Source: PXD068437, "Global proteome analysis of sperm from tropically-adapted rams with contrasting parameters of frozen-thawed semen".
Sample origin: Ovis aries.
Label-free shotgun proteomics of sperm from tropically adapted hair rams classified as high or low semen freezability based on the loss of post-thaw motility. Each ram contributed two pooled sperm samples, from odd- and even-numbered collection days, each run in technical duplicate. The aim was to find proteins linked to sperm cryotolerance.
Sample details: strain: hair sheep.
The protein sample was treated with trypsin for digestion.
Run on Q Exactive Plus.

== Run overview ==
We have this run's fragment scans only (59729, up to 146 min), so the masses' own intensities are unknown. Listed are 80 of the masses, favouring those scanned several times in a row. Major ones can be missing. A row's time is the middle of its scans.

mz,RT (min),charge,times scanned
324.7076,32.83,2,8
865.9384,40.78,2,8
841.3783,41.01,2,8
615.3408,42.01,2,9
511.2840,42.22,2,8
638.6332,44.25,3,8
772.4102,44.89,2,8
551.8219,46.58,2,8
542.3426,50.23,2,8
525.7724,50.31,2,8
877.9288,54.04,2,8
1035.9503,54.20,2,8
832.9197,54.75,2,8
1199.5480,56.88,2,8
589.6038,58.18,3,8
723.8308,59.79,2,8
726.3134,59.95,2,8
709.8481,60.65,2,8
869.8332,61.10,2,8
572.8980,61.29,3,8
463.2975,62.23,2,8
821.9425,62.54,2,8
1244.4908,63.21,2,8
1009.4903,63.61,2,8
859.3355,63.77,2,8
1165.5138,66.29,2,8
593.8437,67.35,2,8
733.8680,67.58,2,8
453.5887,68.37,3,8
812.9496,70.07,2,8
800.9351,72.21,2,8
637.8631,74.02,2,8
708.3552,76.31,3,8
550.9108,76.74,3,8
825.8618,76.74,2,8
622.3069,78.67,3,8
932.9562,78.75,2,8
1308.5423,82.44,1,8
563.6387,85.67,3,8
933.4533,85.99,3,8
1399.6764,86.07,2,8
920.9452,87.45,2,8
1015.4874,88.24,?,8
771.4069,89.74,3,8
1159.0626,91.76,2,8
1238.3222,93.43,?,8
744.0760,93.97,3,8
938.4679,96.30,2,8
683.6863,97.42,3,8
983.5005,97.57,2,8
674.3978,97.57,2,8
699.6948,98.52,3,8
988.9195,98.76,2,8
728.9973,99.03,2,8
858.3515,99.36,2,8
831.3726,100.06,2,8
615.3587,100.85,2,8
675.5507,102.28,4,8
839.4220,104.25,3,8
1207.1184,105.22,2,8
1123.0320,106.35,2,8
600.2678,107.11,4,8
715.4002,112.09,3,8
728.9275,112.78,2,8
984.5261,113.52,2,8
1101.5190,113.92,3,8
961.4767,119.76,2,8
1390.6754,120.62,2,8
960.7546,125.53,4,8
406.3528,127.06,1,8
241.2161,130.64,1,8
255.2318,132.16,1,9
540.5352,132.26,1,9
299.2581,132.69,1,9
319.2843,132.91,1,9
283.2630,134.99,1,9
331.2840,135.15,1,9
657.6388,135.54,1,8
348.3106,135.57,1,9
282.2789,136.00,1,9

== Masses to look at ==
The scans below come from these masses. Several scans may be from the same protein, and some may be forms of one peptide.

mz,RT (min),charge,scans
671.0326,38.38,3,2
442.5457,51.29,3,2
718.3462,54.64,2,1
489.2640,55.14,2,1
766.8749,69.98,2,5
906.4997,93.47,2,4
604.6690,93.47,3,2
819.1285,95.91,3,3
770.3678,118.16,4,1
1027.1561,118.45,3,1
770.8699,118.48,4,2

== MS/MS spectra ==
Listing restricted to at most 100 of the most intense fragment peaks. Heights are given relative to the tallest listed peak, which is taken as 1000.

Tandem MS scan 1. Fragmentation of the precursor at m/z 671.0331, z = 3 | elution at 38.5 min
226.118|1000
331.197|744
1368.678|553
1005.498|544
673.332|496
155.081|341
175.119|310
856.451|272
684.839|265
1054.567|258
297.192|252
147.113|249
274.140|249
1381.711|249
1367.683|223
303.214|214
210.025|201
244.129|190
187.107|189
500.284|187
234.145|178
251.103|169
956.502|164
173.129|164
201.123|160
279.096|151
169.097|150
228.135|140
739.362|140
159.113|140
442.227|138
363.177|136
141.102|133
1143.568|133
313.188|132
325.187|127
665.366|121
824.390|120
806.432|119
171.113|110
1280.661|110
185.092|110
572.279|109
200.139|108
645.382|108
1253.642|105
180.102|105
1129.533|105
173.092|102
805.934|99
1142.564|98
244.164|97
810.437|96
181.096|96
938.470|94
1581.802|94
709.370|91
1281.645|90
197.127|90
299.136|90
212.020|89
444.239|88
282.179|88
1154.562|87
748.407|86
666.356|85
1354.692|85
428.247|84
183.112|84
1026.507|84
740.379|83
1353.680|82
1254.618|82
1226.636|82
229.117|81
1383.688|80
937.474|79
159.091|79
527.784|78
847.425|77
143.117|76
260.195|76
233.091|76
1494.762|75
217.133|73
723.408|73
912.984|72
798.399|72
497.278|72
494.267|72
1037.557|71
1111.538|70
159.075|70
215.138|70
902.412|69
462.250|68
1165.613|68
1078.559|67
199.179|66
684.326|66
Shortlist:
  VSITDESGRPVLAQVQPSK (0.90)
Source protein: a variant or close relative of Alpha-mannosidase (JEQ12_017642, A0A836A4Y7)
Explained peaks:
| m/z | ion |
|---|---|
| 147.11 | y1 |
| 234.15 | y2 |
| 331.20 | y3 |
| 748.41 | y14^2 |
| 805.93 | y15^2 |
| 856.45 | y16^2 |
| 912.98 | y17^2 |
| 956.50 | y18^2 |
| 187.11 | b2 |
| 313.19 | y3-H2O |
| 442.23 | y4-NH3 |
| 169.10 | b2-H2O |
| 282.18 | b3-H2O |
| 159.11 | a2 |
| 665.37 | precursor-NH3^3 |
| 806.43 | y15^2 M+1 |

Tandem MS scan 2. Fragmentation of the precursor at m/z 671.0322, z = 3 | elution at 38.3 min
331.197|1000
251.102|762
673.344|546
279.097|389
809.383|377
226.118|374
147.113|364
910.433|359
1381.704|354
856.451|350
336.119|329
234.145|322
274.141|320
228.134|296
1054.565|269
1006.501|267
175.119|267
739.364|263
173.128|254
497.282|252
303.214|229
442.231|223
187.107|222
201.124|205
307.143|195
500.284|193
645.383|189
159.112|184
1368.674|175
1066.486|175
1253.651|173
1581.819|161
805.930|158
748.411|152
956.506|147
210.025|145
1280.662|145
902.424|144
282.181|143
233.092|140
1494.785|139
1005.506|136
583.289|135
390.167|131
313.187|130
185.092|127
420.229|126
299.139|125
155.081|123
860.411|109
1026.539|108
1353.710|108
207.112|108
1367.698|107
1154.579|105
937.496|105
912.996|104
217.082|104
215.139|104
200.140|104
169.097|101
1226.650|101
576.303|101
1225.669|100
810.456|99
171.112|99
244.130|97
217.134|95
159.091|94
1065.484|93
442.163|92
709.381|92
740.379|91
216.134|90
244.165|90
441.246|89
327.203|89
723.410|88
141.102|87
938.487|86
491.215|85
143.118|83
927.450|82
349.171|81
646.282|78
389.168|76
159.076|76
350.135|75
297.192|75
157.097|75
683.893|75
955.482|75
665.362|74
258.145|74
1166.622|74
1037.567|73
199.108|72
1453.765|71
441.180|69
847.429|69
Same precursor as scan 1 and at about the same time. Shared peaks include scan 1's y1, y2, y3, y14^2, y15^2, y16^2, y17^2 and y18^2.
Shortlist:
  VSITDESGRPVLAQVQPSK (0.99)
Source protein: a variant or close relative of Alpha-mannosidase (JEQ12_017642, A0A836A4Y7)
Explained peaks:
| m/z | ion |
|---|---|
| 147.11 | y1 |
| 234.15 | y2 |
| 331.20 | y3 |
| 683.89 | y13^2 |
| 748.41 | y14^2 |
| 805.93 | y15^2 |
| 856.45 | y16^2 |
| 913.00 | y17^2 |
| 956.51 | y18^2 |
| 187.11 | b2 |
| 1453.77 | b14 |
| 216.13 | y2-H2O |
| 313.19 | y3-H2O |
| 157.10 | y3-H2O^2 |
| 441.25 | y4-H2O |
| 442.23 | y4-NH3 |
| 169.10 | b2-H2O |
| 282.18 | b3-H2O |
| 927.45 | b9-H2O |
| 159.11 | a2 |
| 665.36 | precursor-NH3^3 |

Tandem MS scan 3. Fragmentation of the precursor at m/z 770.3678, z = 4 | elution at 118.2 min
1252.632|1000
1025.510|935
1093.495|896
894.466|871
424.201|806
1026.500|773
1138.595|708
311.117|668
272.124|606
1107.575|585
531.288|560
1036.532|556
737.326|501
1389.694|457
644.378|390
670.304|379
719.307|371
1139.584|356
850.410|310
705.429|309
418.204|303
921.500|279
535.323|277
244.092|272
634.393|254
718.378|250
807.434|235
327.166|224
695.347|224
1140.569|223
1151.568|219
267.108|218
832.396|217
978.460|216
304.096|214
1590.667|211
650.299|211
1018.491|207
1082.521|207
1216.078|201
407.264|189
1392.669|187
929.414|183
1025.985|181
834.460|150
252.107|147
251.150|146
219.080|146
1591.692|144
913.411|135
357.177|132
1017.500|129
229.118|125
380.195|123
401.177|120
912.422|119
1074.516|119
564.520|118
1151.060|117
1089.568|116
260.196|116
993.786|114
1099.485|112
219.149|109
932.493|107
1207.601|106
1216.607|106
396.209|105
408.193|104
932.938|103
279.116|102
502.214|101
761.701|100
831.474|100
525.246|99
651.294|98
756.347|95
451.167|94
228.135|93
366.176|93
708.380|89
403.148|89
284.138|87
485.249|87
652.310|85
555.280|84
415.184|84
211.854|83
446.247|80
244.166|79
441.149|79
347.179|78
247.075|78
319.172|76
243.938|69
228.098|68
Shortlist:
  VGDMFVEHLSTGMEGVHNLMSYIIQDR (0.99)
Source protein: a variant or close relative of Alpha-mannosidase (JEQ12_017642, A0A836A4Y7)
Explained peaks:
| m/z | ion |
|---|---|
| 418.20 | y3 |
| 531.29 | y4 |
| 644.38 | y5 |
| 807.43 | y6 |
| 894.47 | y7 |
| 1025.51 | y8 |
| 1138.60 | y9 |
| 1252.63 | y10 |
| 1389.69 | y11 |
| 695.35 | y11^2 |
| 1025.99 | y18^2 |
| 1082.52 | y19^2 |
| 1151.06 | y20^2 |
| 993.79 | y26^3 |
| 272.12 | b3 |
| 401.18 | y3-NH3 |
| 304.10 | internal GDM |
| 357.18 | internal IQD |
| 366.18 | internal VEH |
| 380.20 | internal EHL |
| 451.17 | internal GDMF |
| 1151.57 | y20^2 M+1 |

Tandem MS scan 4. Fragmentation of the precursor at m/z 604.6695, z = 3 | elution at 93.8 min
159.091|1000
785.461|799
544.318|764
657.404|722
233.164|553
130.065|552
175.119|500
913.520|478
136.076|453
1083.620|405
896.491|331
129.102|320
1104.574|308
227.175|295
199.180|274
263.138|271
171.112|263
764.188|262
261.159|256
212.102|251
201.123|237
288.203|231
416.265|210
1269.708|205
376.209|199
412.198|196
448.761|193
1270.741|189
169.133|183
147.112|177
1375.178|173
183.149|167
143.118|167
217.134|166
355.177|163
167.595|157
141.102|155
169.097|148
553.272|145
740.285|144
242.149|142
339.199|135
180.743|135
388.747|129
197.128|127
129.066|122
Shortlist:
  FLNPAWGLQQLQQLR (0.99)
Source protein: a variant or close relative of Alpha-mannosidase (JEQ12_017642, A0A836A4Y7)
Explained peaks:
| m/z | ion |
|---|---|
| 175.12 | y1 |
| 288.20 | y2 |
| 416.27 | y3 |
| 544.32 | y4 |
| 657.40 | y5 |
| 785.46 | y6 |
| 913.52 | y7 |
| 1083.62 | y9 |
| 1269.71 | y10 |
| 261.16 | b2 |
| 896.49 | y7-NH3 |
| 233.16 | a2 |
| 141.10 | internal PA-CO |
| 143.12 | internal GL-CO |
| 169.10 | internal PA |
| 171.11 | internal GL |
| 212.10 | internal NP |
| 242.15 | internal LQ |
| 355.18 | internal PAW |
| 412.20 | internal PAWG |
| 159.09 | Imm-W |

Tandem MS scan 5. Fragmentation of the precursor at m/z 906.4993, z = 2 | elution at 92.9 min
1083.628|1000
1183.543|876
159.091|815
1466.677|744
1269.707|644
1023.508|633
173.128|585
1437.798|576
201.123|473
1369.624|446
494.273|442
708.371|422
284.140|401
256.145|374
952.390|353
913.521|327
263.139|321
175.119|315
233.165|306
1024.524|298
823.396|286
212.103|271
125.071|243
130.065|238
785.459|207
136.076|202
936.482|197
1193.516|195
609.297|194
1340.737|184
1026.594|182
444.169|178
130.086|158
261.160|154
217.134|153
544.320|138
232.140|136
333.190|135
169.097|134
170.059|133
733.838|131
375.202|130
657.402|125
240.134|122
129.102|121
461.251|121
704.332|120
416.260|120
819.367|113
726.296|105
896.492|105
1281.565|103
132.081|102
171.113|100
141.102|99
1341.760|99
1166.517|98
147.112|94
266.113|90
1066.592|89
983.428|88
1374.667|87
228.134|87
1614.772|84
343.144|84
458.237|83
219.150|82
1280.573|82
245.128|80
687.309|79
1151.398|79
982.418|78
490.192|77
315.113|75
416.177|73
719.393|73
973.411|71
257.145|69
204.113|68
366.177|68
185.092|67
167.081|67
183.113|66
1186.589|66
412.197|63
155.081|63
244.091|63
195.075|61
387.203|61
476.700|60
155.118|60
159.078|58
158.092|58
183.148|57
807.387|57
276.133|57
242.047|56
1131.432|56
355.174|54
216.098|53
Same neutral mass as scan 4, at another charge. Recurring here: that scan's y1, y3, y4, y5, y6, y7, y9 and y10.
Shortlist:
  FLNPAWGLQQLQQLR (0.99)
Source protein: a variant or close relative of Alpha-mannosidase (JEQ12_017642, A0A836A4Y7)
Explained peaks:
| m/z | ion |
|---|---|
| 175.12 | y1 |
| 416.26 | y3 |
| 544.32 | y4 |
| 657.40 | y5 |
| 785.46 | y6 |
| 913.52 | y7 |
| 1026.59 | y8 |
| 1083.63 | y9 |
| 1269.71 | y10 |
| 1340.74 | y11 |
| 1437.80 | y12 |
| 719.39 | y12^2 |
| 261.16 | b2 |
| 375.20 | b3 |
| 158.09 | y1-NH3 |
| 896.49 | y7-NH3 |
| 1066.59 | y9-NH3 |
| 233.17 | a2 |
| 355.17 | internal PAW |
| 412.20 | internal PAWG |
| 159.09 | Imm-W |

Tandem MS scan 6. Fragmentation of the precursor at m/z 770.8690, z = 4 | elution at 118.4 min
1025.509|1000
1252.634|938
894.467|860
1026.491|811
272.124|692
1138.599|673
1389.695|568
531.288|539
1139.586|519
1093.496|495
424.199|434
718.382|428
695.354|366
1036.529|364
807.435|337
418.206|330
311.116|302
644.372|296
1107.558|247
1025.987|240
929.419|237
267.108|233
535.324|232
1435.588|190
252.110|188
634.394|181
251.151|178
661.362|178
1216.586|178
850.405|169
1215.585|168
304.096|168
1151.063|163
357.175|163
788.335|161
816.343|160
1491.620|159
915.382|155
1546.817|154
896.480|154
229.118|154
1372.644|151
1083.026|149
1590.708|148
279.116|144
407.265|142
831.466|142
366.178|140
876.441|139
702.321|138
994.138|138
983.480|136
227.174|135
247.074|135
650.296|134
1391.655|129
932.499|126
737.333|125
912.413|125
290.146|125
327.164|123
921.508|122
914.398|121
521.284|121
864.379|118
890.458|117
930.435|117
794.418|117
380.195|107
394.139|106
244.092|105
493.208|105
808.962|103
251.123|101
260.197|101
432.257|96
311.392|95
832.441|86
Shortlist:
  VGDMFVEHLSTGMEGVHNLMSYIIQDR with an M+2 precursor (0.99)
Source protein: a variant or close relative of Alpha-mannosidase (JEQ12_017642, A0A836A4Y7)
Explained peaks:
| m/z | ion |
|---|---|
| 290.15 | y2 |
| 418.21 | y3 |
| 531.29 | y4 |
| 644.37 | y5 |
| 807.44 | y6 |
| 894.47 | y7 |
| 1025.51 | y8 |
| 1138.60 | y9 |
| 1252.63 | y10 |
| 1389.70 | y11 |
| 695.35 | y11^2 |
| 1025.99 | y18^2 |
| 1151.06 | y20^2 |
| 1215.59 | y21^2 |
| 272.12 | b3 |
| 1590.71 | b15 |
| 930.44 | b25^3 |
| 227.17 | internal II |
| 229.12 | internal VE |
| 244.09 | internal QD |
| 247.07 | internal DM |
| 251.12 | internal MF-CO |
| 251.15 | internal HL |
| 252.11 | internal HN |
| 267.11 | internal EH |
| 279.12 | internal MF |
| 304.10 | internal GDM |
| 357.18 | internal IQD |
| 366.18 | internal VEH |
| 380.20 | internal EHL |
| 493.21 | internal DMFV |
| 1026.49 | y18^2 M+1 |

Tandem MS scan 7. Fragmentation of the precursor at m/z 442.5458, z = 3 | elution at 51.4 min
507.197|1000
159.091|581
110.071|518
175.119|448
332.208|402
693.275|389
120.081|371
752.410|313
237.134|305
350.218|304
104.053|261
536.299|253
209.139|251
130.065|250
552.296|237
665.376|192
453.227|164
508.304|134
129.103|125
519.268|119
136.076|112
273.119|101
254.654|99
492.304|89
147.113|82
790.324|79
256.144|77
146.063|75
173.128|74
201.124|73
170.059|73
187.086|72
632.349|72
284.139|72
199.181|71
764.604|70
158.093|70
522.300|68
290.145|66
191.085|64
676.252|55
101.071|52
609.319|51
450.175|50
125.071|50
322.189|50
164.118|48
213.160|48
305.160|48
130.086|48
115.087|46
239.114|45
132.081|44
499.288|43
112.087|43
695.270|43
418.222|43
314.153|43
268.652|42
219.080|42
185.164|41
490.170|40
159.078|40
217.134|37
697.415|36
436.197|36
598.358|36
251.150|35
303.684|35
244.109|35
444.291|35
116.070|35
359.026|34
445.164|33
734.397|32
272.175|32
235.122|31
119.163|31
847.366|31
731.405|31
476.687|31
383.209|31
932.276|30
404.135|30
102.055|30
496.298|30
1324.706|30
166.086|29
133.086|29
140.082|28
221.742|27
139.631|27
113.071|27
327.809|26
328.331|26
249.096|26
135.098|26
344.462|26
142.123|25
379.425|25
Shortlist:
  HVLWPWGC(+57.02)DR (0.99)
Source protein: Alpha-mannosidase (JEQ12_017642, A0A836A4Y7)
Explained peaks:
| m/z | ion |
|---|---|
| 175.12 | y1 |
| 290.15 | y2 |
| 450.18 | y3 |
| 507.20 | y4 |
| 693.28 | y5 |
| 790.32 | y6 |
| 237.13 | b2 |
| 350.22 | b3 |
| 536.30 | b4 |
| 268.65 | b4^2 |
| 158.09 | y1-NH3 |
| 273.12 | y2-NH3 |
| 490.17 | y4-NH3 |
| 676.25 | y5-NH3 |
| 332.21 | b3-H2O |
| 209.14 | a2 |
| 508.30 | a4 |
| 185.16 | internal VL-CO |
| 213.16 | internal VL |
| 244.11 | internal WG |
| 256.14 | internal WP-CO |
| 284.14 | internal WP |
| 404.14 | internal WGC(+57.02) |
| 110.07 | Imm-H |
| 112.09 | Imm-R-NH3 |
| 159.09 | Imm-W |

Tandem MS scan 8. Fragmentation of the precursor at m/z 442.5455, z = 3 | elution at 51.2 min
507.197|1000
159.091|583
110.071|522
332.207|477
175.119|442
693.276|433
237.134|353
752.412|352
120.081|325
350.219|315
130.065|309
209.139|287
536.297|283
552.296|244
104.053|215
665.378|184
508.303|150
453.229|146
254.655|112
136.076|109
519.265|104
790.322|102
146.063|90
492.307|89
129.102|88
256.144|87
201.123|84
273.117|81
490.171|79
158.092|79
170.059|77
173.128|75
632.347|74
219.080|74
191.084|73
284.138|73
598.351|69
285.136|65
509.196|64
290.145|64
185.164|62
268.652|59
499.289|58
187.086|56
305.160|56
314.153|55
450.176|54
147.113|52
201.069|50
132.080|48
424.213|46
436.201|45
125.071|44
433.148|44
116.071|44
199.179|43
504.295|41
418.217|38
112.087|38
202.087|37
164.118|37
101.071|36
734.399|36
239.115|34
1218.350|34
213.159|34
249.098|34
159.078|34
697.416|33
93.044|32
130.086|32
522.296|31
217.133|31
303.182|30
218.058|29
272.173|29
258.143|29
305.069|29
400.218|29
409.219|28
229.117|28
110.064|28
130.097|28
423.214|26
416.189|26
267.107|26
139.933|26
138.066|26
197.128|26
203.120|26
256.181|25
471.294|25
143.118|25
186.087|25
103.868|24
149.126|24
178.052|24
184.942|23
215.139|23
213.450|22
Same precursor as scan 7 and at about the same time. The peaks in common include that scan's b4, b4^2, y1, y2, y3, y4, y5 and y6.
Shortlist:
  HVLWPWGC(+57.02)DR (0.99)
Source protein: Alpha-mannosidase (JEQ12_017642, A0A836A4Y7)
Explained peaks:
| m/z | ion |
|---|---|
| 175.12 | y1 |
| 290.15 | y2 |
| 450.18 | y3 |
| 507.20 | y4 |
| 693.28 | y5 |
| 790.32 | y6 |
| 237.13 | b2 |
| 350.22 | b3 |
| 536.30 | b4 |
| 268.65 | b4^2 |
| 158.09 | y1-NH3 |
| 273.12 | y2-NH3 |
| 433.15 | y3-NH3 |
| 490.17 | y4-NH3 |
| 110.06 | b2-H2O^2 |
| 332.21 | b3-H2O |
| 209.14 | a2 |
| 508.30 | a4 |
| 185.16 | internal VL-CO |
| 213.16 | internal VL |
| 218.06 | internal GC(+57.02) |
| 256.14 | internal WP-CO |
| 284.14 | internal WP |
| 110.07 | Imm-H |
| 112.09 | Imm-R-NH3 |
| 159.09 | Imm-W |

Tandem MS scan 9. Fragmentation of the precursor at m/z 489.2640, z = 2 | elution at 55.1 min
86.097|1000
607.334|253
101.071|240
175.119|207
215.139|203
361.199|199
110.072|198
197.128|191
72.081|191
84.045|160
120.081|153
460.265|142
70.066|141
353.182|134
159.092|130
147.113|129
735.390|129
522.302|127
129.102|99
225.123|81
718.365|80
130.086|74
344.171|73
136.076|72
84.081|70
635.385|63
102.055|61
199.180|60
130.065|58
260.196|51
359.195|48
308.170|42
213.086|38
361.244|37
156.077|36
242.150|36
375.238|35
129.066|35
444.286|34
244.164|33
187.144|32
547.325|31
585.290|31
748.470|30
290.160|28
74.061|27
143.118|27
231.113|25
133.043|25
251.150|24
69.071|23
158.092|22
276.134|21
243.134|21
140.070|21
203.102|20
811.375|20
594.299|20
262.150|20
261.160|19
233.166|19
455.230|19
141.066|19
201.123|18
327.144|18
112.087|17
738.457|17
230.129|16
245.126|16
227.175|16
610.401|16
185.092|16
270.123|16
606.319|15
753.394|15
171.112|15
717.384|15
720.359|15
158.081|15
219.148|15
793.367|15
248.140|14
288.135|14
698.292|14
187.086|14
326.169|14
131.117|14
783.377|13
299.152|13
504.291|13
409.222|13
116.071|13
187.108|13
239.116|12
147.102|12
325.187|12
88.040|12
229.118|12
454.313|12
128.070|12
Shortlist:
  ELQFVWR (0.99)
Source protein: Alpha-mannosidase (JEQ12_017642, A0A836A4Y7)
Explained peaks:
| m/z | ion |
|---|---|
| 175.12 | y1 |
| 361.20 | y2 |
| 460.27 | y3 |
| 607.33 | y4 |
| 735.39 | y5 |
| 243.13 | b2 |
| 158.09 | y1-NH3 |
| 344.17 | y2-NH3 |
| 718.37 | y5-NH3 |
| 225.12 | b2-H2O |
| 353.18 | b3-H2O |
| 102.06 | a1 |
| 215.14 | a2 |
| 242.15 | internal LQ |
| 248.14 | internal QF-CO |
| 276.13 | internal QF |
| 72.08 | Imm-V |
| 84.05 | Imm-E-H2O |
| 86.10 | Imm-L/I |
| 101.07 | Imm-Q |
| 112.09 | Imm-R-NH3 |
| 120.08 | Imm-F |
| 159.09 | Imm-W |

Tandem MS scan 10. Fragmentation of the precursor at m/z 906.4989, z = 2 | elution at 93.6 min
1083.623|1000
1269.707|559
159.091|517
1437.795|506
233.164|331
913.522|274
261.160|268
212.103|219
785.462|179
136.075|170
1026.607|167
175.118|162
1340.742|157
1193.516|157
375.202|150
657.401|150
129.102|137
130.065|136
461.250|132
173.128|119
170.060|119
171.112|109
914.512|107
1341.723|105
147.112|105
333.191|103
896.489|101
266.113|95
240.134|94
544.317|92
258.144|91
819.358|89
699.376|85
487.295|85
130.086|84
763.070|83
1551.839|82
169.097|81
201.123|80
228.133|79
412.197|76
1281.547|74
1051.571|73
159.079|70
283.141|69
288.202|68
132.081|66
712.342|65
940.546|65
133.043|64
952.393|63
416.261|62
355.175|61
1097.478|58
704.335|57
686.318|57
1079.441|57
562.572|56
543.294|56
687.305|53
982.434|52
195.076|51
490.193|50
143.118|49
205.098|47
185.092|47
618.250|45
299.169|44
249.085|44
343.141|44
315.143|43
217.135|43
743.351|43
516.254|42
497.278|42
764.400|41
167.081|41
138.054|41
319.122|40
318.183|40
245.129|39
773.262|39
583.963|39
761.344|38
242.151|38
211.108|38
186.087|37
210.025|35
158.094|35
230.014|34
The same precursor as scan 5. Recurring here: that scan's y5, y6, y7, y8, y9, y10, y11 and y12.
Shortlist:
  FLNPAWGLQQLQQLR (0.99)
Source protein: a variant or close relative of Alpha-mannosidase (JEQ12_017642, A0A836A4Y7)
Explained peaks:
| m/z | ion |
|---|---|
| 175.12 | y1 |
| 288.20 | y2 |
| 416.26 | y3 |
| 544.32 | y4 |
| 657.40 | y5 |
| 785.46 | y6 |
| 913.52 | y7 |
| 1026.61 | y8 |
| 1083.62 | y9 |
| 1269.71 | y10 |
| 1340.74 | y11 |
| 1437.80 | y12 |
| 1551.84 | y13 |
| 261.16 | b2 |
| 375.20 | b3 |
| 543.29 | b5 |
| 158.09 | y1-NH3 |
| 896.49 | y7-NH3 |
| 712.34 | b6-NH3 |
| 233.16 | a2 |
| 143.12 | internal GL-CO |
| 169.10 | internal PA |
| 171.11 | internal GL |
| 212.10 | internal NP |
| 228.13 | internal LN |
| 242.15 | internal LQ |
| 283.14 | internal NPA |
| 299.17 | internal GLQ |
| 315.14 | internal AWG |
| 355.18 | internal PAW |
| 412.20 | internal PAWG |
| 159.09 | Imm-W |

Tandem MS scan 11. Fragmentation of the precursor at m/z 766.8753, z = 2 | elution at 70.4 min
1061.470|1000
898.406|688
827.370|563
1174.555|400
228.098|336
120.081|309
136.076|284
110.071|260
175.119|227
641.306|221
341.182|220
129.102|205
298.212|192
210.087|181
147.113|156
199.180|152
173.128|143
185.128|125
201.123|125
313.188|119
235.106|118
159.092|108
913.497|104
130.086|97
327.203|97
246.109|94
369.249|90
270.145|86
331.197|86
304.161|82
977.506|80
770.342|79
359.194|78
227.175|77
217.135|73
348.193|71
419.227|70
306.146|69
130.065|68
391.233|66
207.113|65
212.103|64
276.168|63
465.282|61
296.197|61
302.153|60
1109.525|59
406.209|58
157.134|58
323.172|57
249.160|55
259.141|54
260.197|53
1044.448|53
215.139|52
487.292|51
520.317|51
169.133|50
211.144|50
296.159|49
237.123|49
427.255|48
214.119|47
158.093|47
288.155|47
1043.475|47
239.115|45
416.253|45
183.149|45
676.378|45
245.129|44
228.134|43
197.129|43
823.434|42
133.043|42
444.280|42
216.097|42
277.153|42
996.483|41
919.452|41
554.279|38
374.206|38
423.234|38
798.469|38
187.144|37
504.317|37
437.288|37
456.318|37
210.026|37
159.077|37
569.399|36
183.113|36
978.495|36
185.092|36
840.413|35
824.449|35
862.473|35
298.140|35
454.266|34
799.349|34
Shortlist:
  ASSLLYAGESMFTR (0.99)
Source protein: Alpha-mannosidase (JEQ12_017642, A0A836A4Y7)
Explained peaks:
| m/z | ion |
|---|---|
| 175.12 | y1 |
| 276.17 | y2 |
| 423.23 | y3 |
| 554.28 | y4 |
| 641.31 | y5 |
| 770.34 | y6 |
| 827.37 | y7 |
| 898.41 | y8 |
| 1061.47 | y9 |
| 1174.56 | y10 |
| 159.08 | b2 |
| 246.11 | b3 |
| 359.19 | b4 |
| 158.09 | y1-NH3 |
| 259.14 | y2-NH3 |
| 406.21 | y3-NH3 |
| 1044.45 | y9-NH3 |
| 228.10 | b3-H2O |
| 341.18 | b4-H2O |
| 454.27 | b5-H2O |
| 331.20 | a4 |
| 173.13 | internal SL-CO |
| 183.11 | internal SL-H2O |
| 199.18 | internal LL-CO |
| 201.12 | internal SL |
| 207.11 | internal YA-CO |
| 227.18 | internal LL |
| 235.11 | internal YA |
| 249.16 | internal LY-CO |
| 270.15 | internal SSL-H2O |
| 277.15 | internal LY |
| 288.16 | internal SSL |
| 348.19 | internal LYA |
| 120.08 | Imm-F |
| 136.08 | Imm-Y |

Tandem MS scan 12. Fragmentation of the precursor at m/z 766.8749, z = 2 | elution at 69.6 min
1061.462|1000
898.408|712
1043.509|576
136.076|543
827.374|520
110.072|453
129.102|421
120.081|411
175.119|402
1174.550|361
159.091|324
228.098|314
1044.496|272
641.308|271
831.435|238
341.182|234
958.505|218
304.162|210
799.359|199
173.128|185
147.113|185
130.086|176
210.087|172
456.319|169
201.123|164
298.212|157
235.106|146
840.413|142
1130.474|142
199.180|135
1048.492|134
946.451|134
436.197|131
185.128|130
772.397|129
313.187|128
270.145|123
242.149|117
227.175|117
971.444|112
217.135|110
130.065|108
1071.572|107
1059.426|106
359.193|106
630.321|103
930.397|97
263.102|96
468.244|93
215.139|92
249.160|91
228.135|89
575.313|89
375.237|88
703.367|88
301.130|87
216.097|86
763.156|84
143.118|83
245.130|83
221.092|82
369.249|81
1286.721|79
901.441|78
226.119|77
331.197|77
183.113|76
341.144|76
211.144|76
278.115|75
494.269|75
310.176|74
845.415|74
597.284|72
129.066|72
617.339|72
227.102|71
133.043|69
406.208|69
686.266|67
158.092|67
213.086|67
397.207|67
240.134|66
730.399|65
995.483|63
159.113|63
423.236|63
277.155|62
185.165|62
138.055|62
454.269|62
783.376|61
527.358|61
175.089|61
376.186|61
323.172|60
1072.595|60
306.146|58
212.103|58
The same precursor as scan 11. Shared peaks include scan 11's b4, y1, y3, y5, y7, y8, y9 and y10.
Shortlist:
  ASSLLYAGESMFTR (0.99)
Source protein: Alpha-mannosidase (JEQ12_017642, A0A836A4Y7)
Explained peaks:
| m/z | ion |
|---|---|
| 175.12 | y1 |
| 423.24 | y3 |
| 641.31 | y5 |
| 827.37 | y7 |
| 898.41 | y8 |
| 1061.46 | y9 |
| 1174.55 | y10 |
| 359.19 | b4 |
| 158.09 | y1-NH3 |
| 406.21 | y3-NH3 |
| 228.10 | b3-H2O |
| 341.18 | b4-H2O |
| 454.27 | b5-H2O |
| 331.20 | a4 |
| 120.08 | Imm-F |
| 136.08 | Imm-Y |

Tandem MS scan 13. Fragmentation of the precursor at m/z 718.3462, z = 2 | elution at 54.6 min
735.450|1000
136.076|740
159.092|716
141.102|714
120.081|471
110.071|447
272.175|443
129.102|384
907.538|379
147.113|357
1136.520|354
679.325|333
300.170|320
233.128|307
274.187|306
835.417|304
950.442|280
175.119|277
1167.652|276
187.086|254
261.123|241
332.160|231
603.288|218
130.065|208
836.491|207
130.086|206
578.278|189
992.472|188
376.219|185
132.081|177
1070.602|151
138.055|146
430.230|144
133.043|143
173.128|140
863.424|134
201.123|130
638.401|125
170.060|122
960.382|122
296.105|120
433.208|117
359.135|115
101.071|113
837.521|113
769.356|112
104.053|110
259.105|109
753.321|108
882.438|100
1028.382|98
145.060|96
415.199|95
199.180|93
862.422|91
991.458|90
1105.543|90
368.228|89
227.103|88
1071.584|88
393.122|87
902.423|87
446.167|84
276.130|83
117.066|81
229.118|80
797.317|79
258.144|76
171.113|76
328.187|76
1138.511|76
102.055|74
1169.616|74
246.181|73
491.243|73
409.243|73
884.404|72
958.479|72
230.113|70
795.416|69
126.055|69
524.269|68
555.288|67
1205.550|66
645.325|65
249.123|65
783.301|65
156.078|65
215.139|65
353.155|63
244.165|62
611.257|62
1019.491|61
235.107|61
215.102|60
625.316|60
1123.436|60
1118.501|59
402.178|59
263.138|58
Shortlist:
  LWWDGVTSDTQK (0.98)
Source protein: Alpha-mannosidase (JEQ12_017642, A0A836A4Y7)
Explained peaks:
| m/z | ion |
|---|---|
| 147.11 | y1 |
| 376.22 | y3 |
| 491.24 | y4 |
| 578.28 | y5 |
| 679.33 | y6 |
| 835.42 | y8 |
| 950.44 | y9 |
| 1136.52 | y10 |
| 300.17 | b2 |
| 129.10 | y1-H2O |
| 130.09 | y1-NH3 |
| 258.14 | y2-NH3 |
| 1118.50 | y10-H2O |
| 272.18 | a2 |
| 359.14 | internal WDG |
| 101.07 | Imm-Q |
| 159.09 | Imm-W |

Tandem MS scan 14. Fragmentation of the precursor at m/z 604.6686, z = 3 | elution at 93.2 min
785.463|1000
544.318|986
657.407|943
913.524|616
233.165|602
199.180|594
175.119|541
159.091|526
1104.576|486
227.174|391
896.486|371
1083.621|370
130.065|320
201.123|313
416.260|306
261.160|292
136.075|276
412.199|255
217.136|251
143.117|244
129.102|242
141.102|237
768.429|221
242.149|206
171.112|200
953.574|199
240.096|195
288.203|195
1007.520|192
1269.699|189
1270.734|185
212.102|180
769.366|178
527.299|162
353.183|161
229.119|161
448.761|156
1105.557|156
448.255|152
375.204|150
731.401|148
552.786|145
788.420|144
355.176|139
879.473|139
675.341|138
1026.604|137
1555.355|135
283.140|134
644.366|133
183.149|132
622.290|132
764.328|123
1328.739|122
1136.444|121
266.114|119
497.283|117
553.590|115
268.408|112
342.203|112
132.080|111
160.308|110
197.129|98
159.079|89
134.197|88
The same neutral mass as scan 5, at another charge and at about the same time. The peaks in common include that scan's y3, y4, y5, y6, y7, y8, y9 and y10.
Shortlist:
  FLNPAWGLQQLQQLR (0.99)
Source protein: a variant or close relative of Alpha-mannosidase (JEQ12_017642, A0A836A4Y7)
Explained peaks:
| m/z | ion |
|---|---|
| 175.12 | y1 |
| 288.20 | y2 |
| 416.26 | y3 |
| 544.32 | y4 |
| 657.41 | y5 |
| 785.46 | y6 |
| 913.52 | y7 |
| 1026.60 | y8 |
| 1083.62 | y9 |
| 1269.70 | y10 |
| 261.16 | b2 |
| 375.20 | b3 |
| 527.30 | y4-NH3 |
| 768.43 | y6-NH3 |
| 896.49 | y7-NH3 |
| 769.37 | b7-NH3 |
| 233.17 | a2 |
| 143.12 | internal GL-CO |
| 171.11 | internal GL |
| 212.10 | internal NP |
| 242.15 | internal LQ |
| 283.14 | internal NPA |
| 355.18 | internal PAW |
| 412.20 | internal PAWG |
| 159.09 | Imm-W |

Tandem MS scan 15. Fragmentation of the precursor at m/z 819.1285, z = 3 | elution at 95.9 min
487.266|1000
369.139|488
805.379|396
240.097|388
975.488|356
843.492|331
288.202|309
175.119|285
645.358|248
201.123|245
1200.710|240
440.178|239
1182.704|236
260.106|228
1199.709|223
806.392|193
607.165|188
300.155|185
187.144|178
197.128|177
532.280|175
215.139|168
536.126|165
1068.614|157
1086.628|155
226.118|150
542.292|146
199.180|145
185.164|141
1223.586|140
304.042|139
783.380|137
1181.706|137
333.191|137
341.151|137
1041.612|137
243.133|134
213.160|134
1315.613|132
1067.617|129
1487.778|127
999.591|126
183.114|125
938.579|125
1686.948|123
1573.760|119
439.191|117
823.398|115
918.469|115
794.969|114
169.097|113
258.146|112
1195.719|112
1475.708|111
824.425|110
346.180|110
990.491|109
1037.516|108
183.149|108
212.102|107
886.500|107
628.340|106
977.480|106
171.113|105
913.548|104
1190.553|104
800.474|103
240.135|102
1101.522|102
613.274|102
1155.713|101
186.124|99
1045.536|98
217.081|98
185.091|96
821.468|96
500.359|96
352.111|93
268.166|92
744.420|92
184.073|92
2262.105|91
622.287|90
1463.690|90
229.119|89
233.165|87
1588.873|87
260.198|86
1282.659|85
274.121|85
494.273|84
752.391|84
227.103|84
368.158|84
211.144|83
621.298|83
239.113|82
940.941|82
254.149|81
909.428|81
Shortlist:
  QQEAVTLPPSIHLQILSIPGWK (0.90)
Source protein: a variant or close relative of Alpha-mannosidase (JEQ12_017642, A0A836A4Y7)
Explained peaks:
| m/z | ion |
|---|---|
| 333.19 | y2 |
| 487.27 | y4 |
| 800.47 | y7 |
| 913.55 | y8 |
| 1041.61 | y9 |
| 794.97 | y14^2 |
| 843.49 | y15^2 |
| 239.11 | b2-H2O |
| 240.10 | b2-NH3 |
| 368.16 | b3-H2O |
| 369.14 | b3-NH3 |
| 439.19 | b4-H2O |
| 440.18 | b4-NH3 |
| 752.39 | b7-H2O |
| 268.17 | internal IPG |
| 300.16 | internal EAV |

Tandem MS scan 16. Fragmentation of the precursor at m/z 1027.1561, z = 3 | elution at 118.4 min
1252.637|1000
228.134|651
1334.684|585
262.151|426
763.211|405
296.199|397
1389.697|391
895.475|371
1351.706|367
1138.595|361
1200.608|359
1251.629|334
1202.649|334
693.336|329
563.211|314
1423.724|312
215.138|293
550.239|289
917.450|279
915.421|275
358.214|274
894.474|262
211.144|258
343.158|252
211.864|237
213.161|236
Shortlist:
  VGDMFVEHLSTGMEGVHNLMSYIIQDR with an M+1 precursor (0.60)
  something unlisted (0.40)
Source protein: a variant or close relative of Alpha-mannosidase (JEQ12_017642, A0A836A4Y7), if the peptide is right
Explained peaks:
| m/z | ion |
|---|---|
| 894.47 | y7 |
| 1138.60 | y9 |
| 1252.64 | y10 |
| 1389.70 | y11 |
| 550.24 | b5 |
| 915.42 | b8 |
| 895.48 | y7 M+1 |

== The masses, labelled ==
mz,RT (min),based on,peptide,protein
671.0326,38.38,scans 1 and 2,VSITDESGRPVLAQVQPSK,a variant or close relative of Alpha-mannosidase (A0A836A4Y7)
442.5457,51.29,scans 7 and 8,HVLWPWGC(+57.02)DR,Alpha-mannosidase (A0A836A4Y7)
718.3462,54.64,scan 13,LWWDGVTSDTQK,Alpha-mannosidase (A0A836A4Y7)
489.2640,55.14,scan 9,ELQFVWR,Alpha-mannosidase (A0A836A4Y7)
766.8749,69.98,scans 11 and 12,ASSLLYAGESMFTR,Alpha-mannosidase (A0A836A4Y7)
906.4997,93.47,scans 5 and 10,FLNPAWGLQQLQQLR,a variant or close relative of Alpha-mannosidase (A0A836A4Y7)
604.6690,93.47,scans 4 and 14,FLNPAWGLQQLQQLR,a variant or close relative of Alpha-mannosidase (A0A836A4Y7)
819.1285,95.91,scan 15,QQEAVTLPPSIHLQILSIPGWK,a variant or close relative of Alpha-mannosidase (A0A836A4Y7)
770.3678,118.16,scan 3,VGDMFVEHLSTGMEGVHNLMSYIIQDR,a variant or close relative of Alpha-mannosidase (A0A836A4Y7)
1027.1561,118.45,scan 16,VGDMFVEHLSTGMEGVHNLMSYIIQDR with an M+1 precursor (uncertain),"a variant or close relative of Alpha-mannosidase (A0A836A4Y7), if the peptide is right"
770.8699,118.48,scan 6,VGDMFVEHLSTGMEGVHNLMSYIIQDR with an M+2 precursor,a variant or close relative of Alpha-mannosidase (A0A836A4Y7)

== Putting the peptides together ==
- Scans 1, 2, 3, 4, 5, 6, 7, 8, 9, 10, 11, 12, 13, 14 and 15: 8 peptides of Alpha-mannosidase (JEQ12_017642, A0A836A4Y7) or of its close relatives. Scan 16 may belong here too.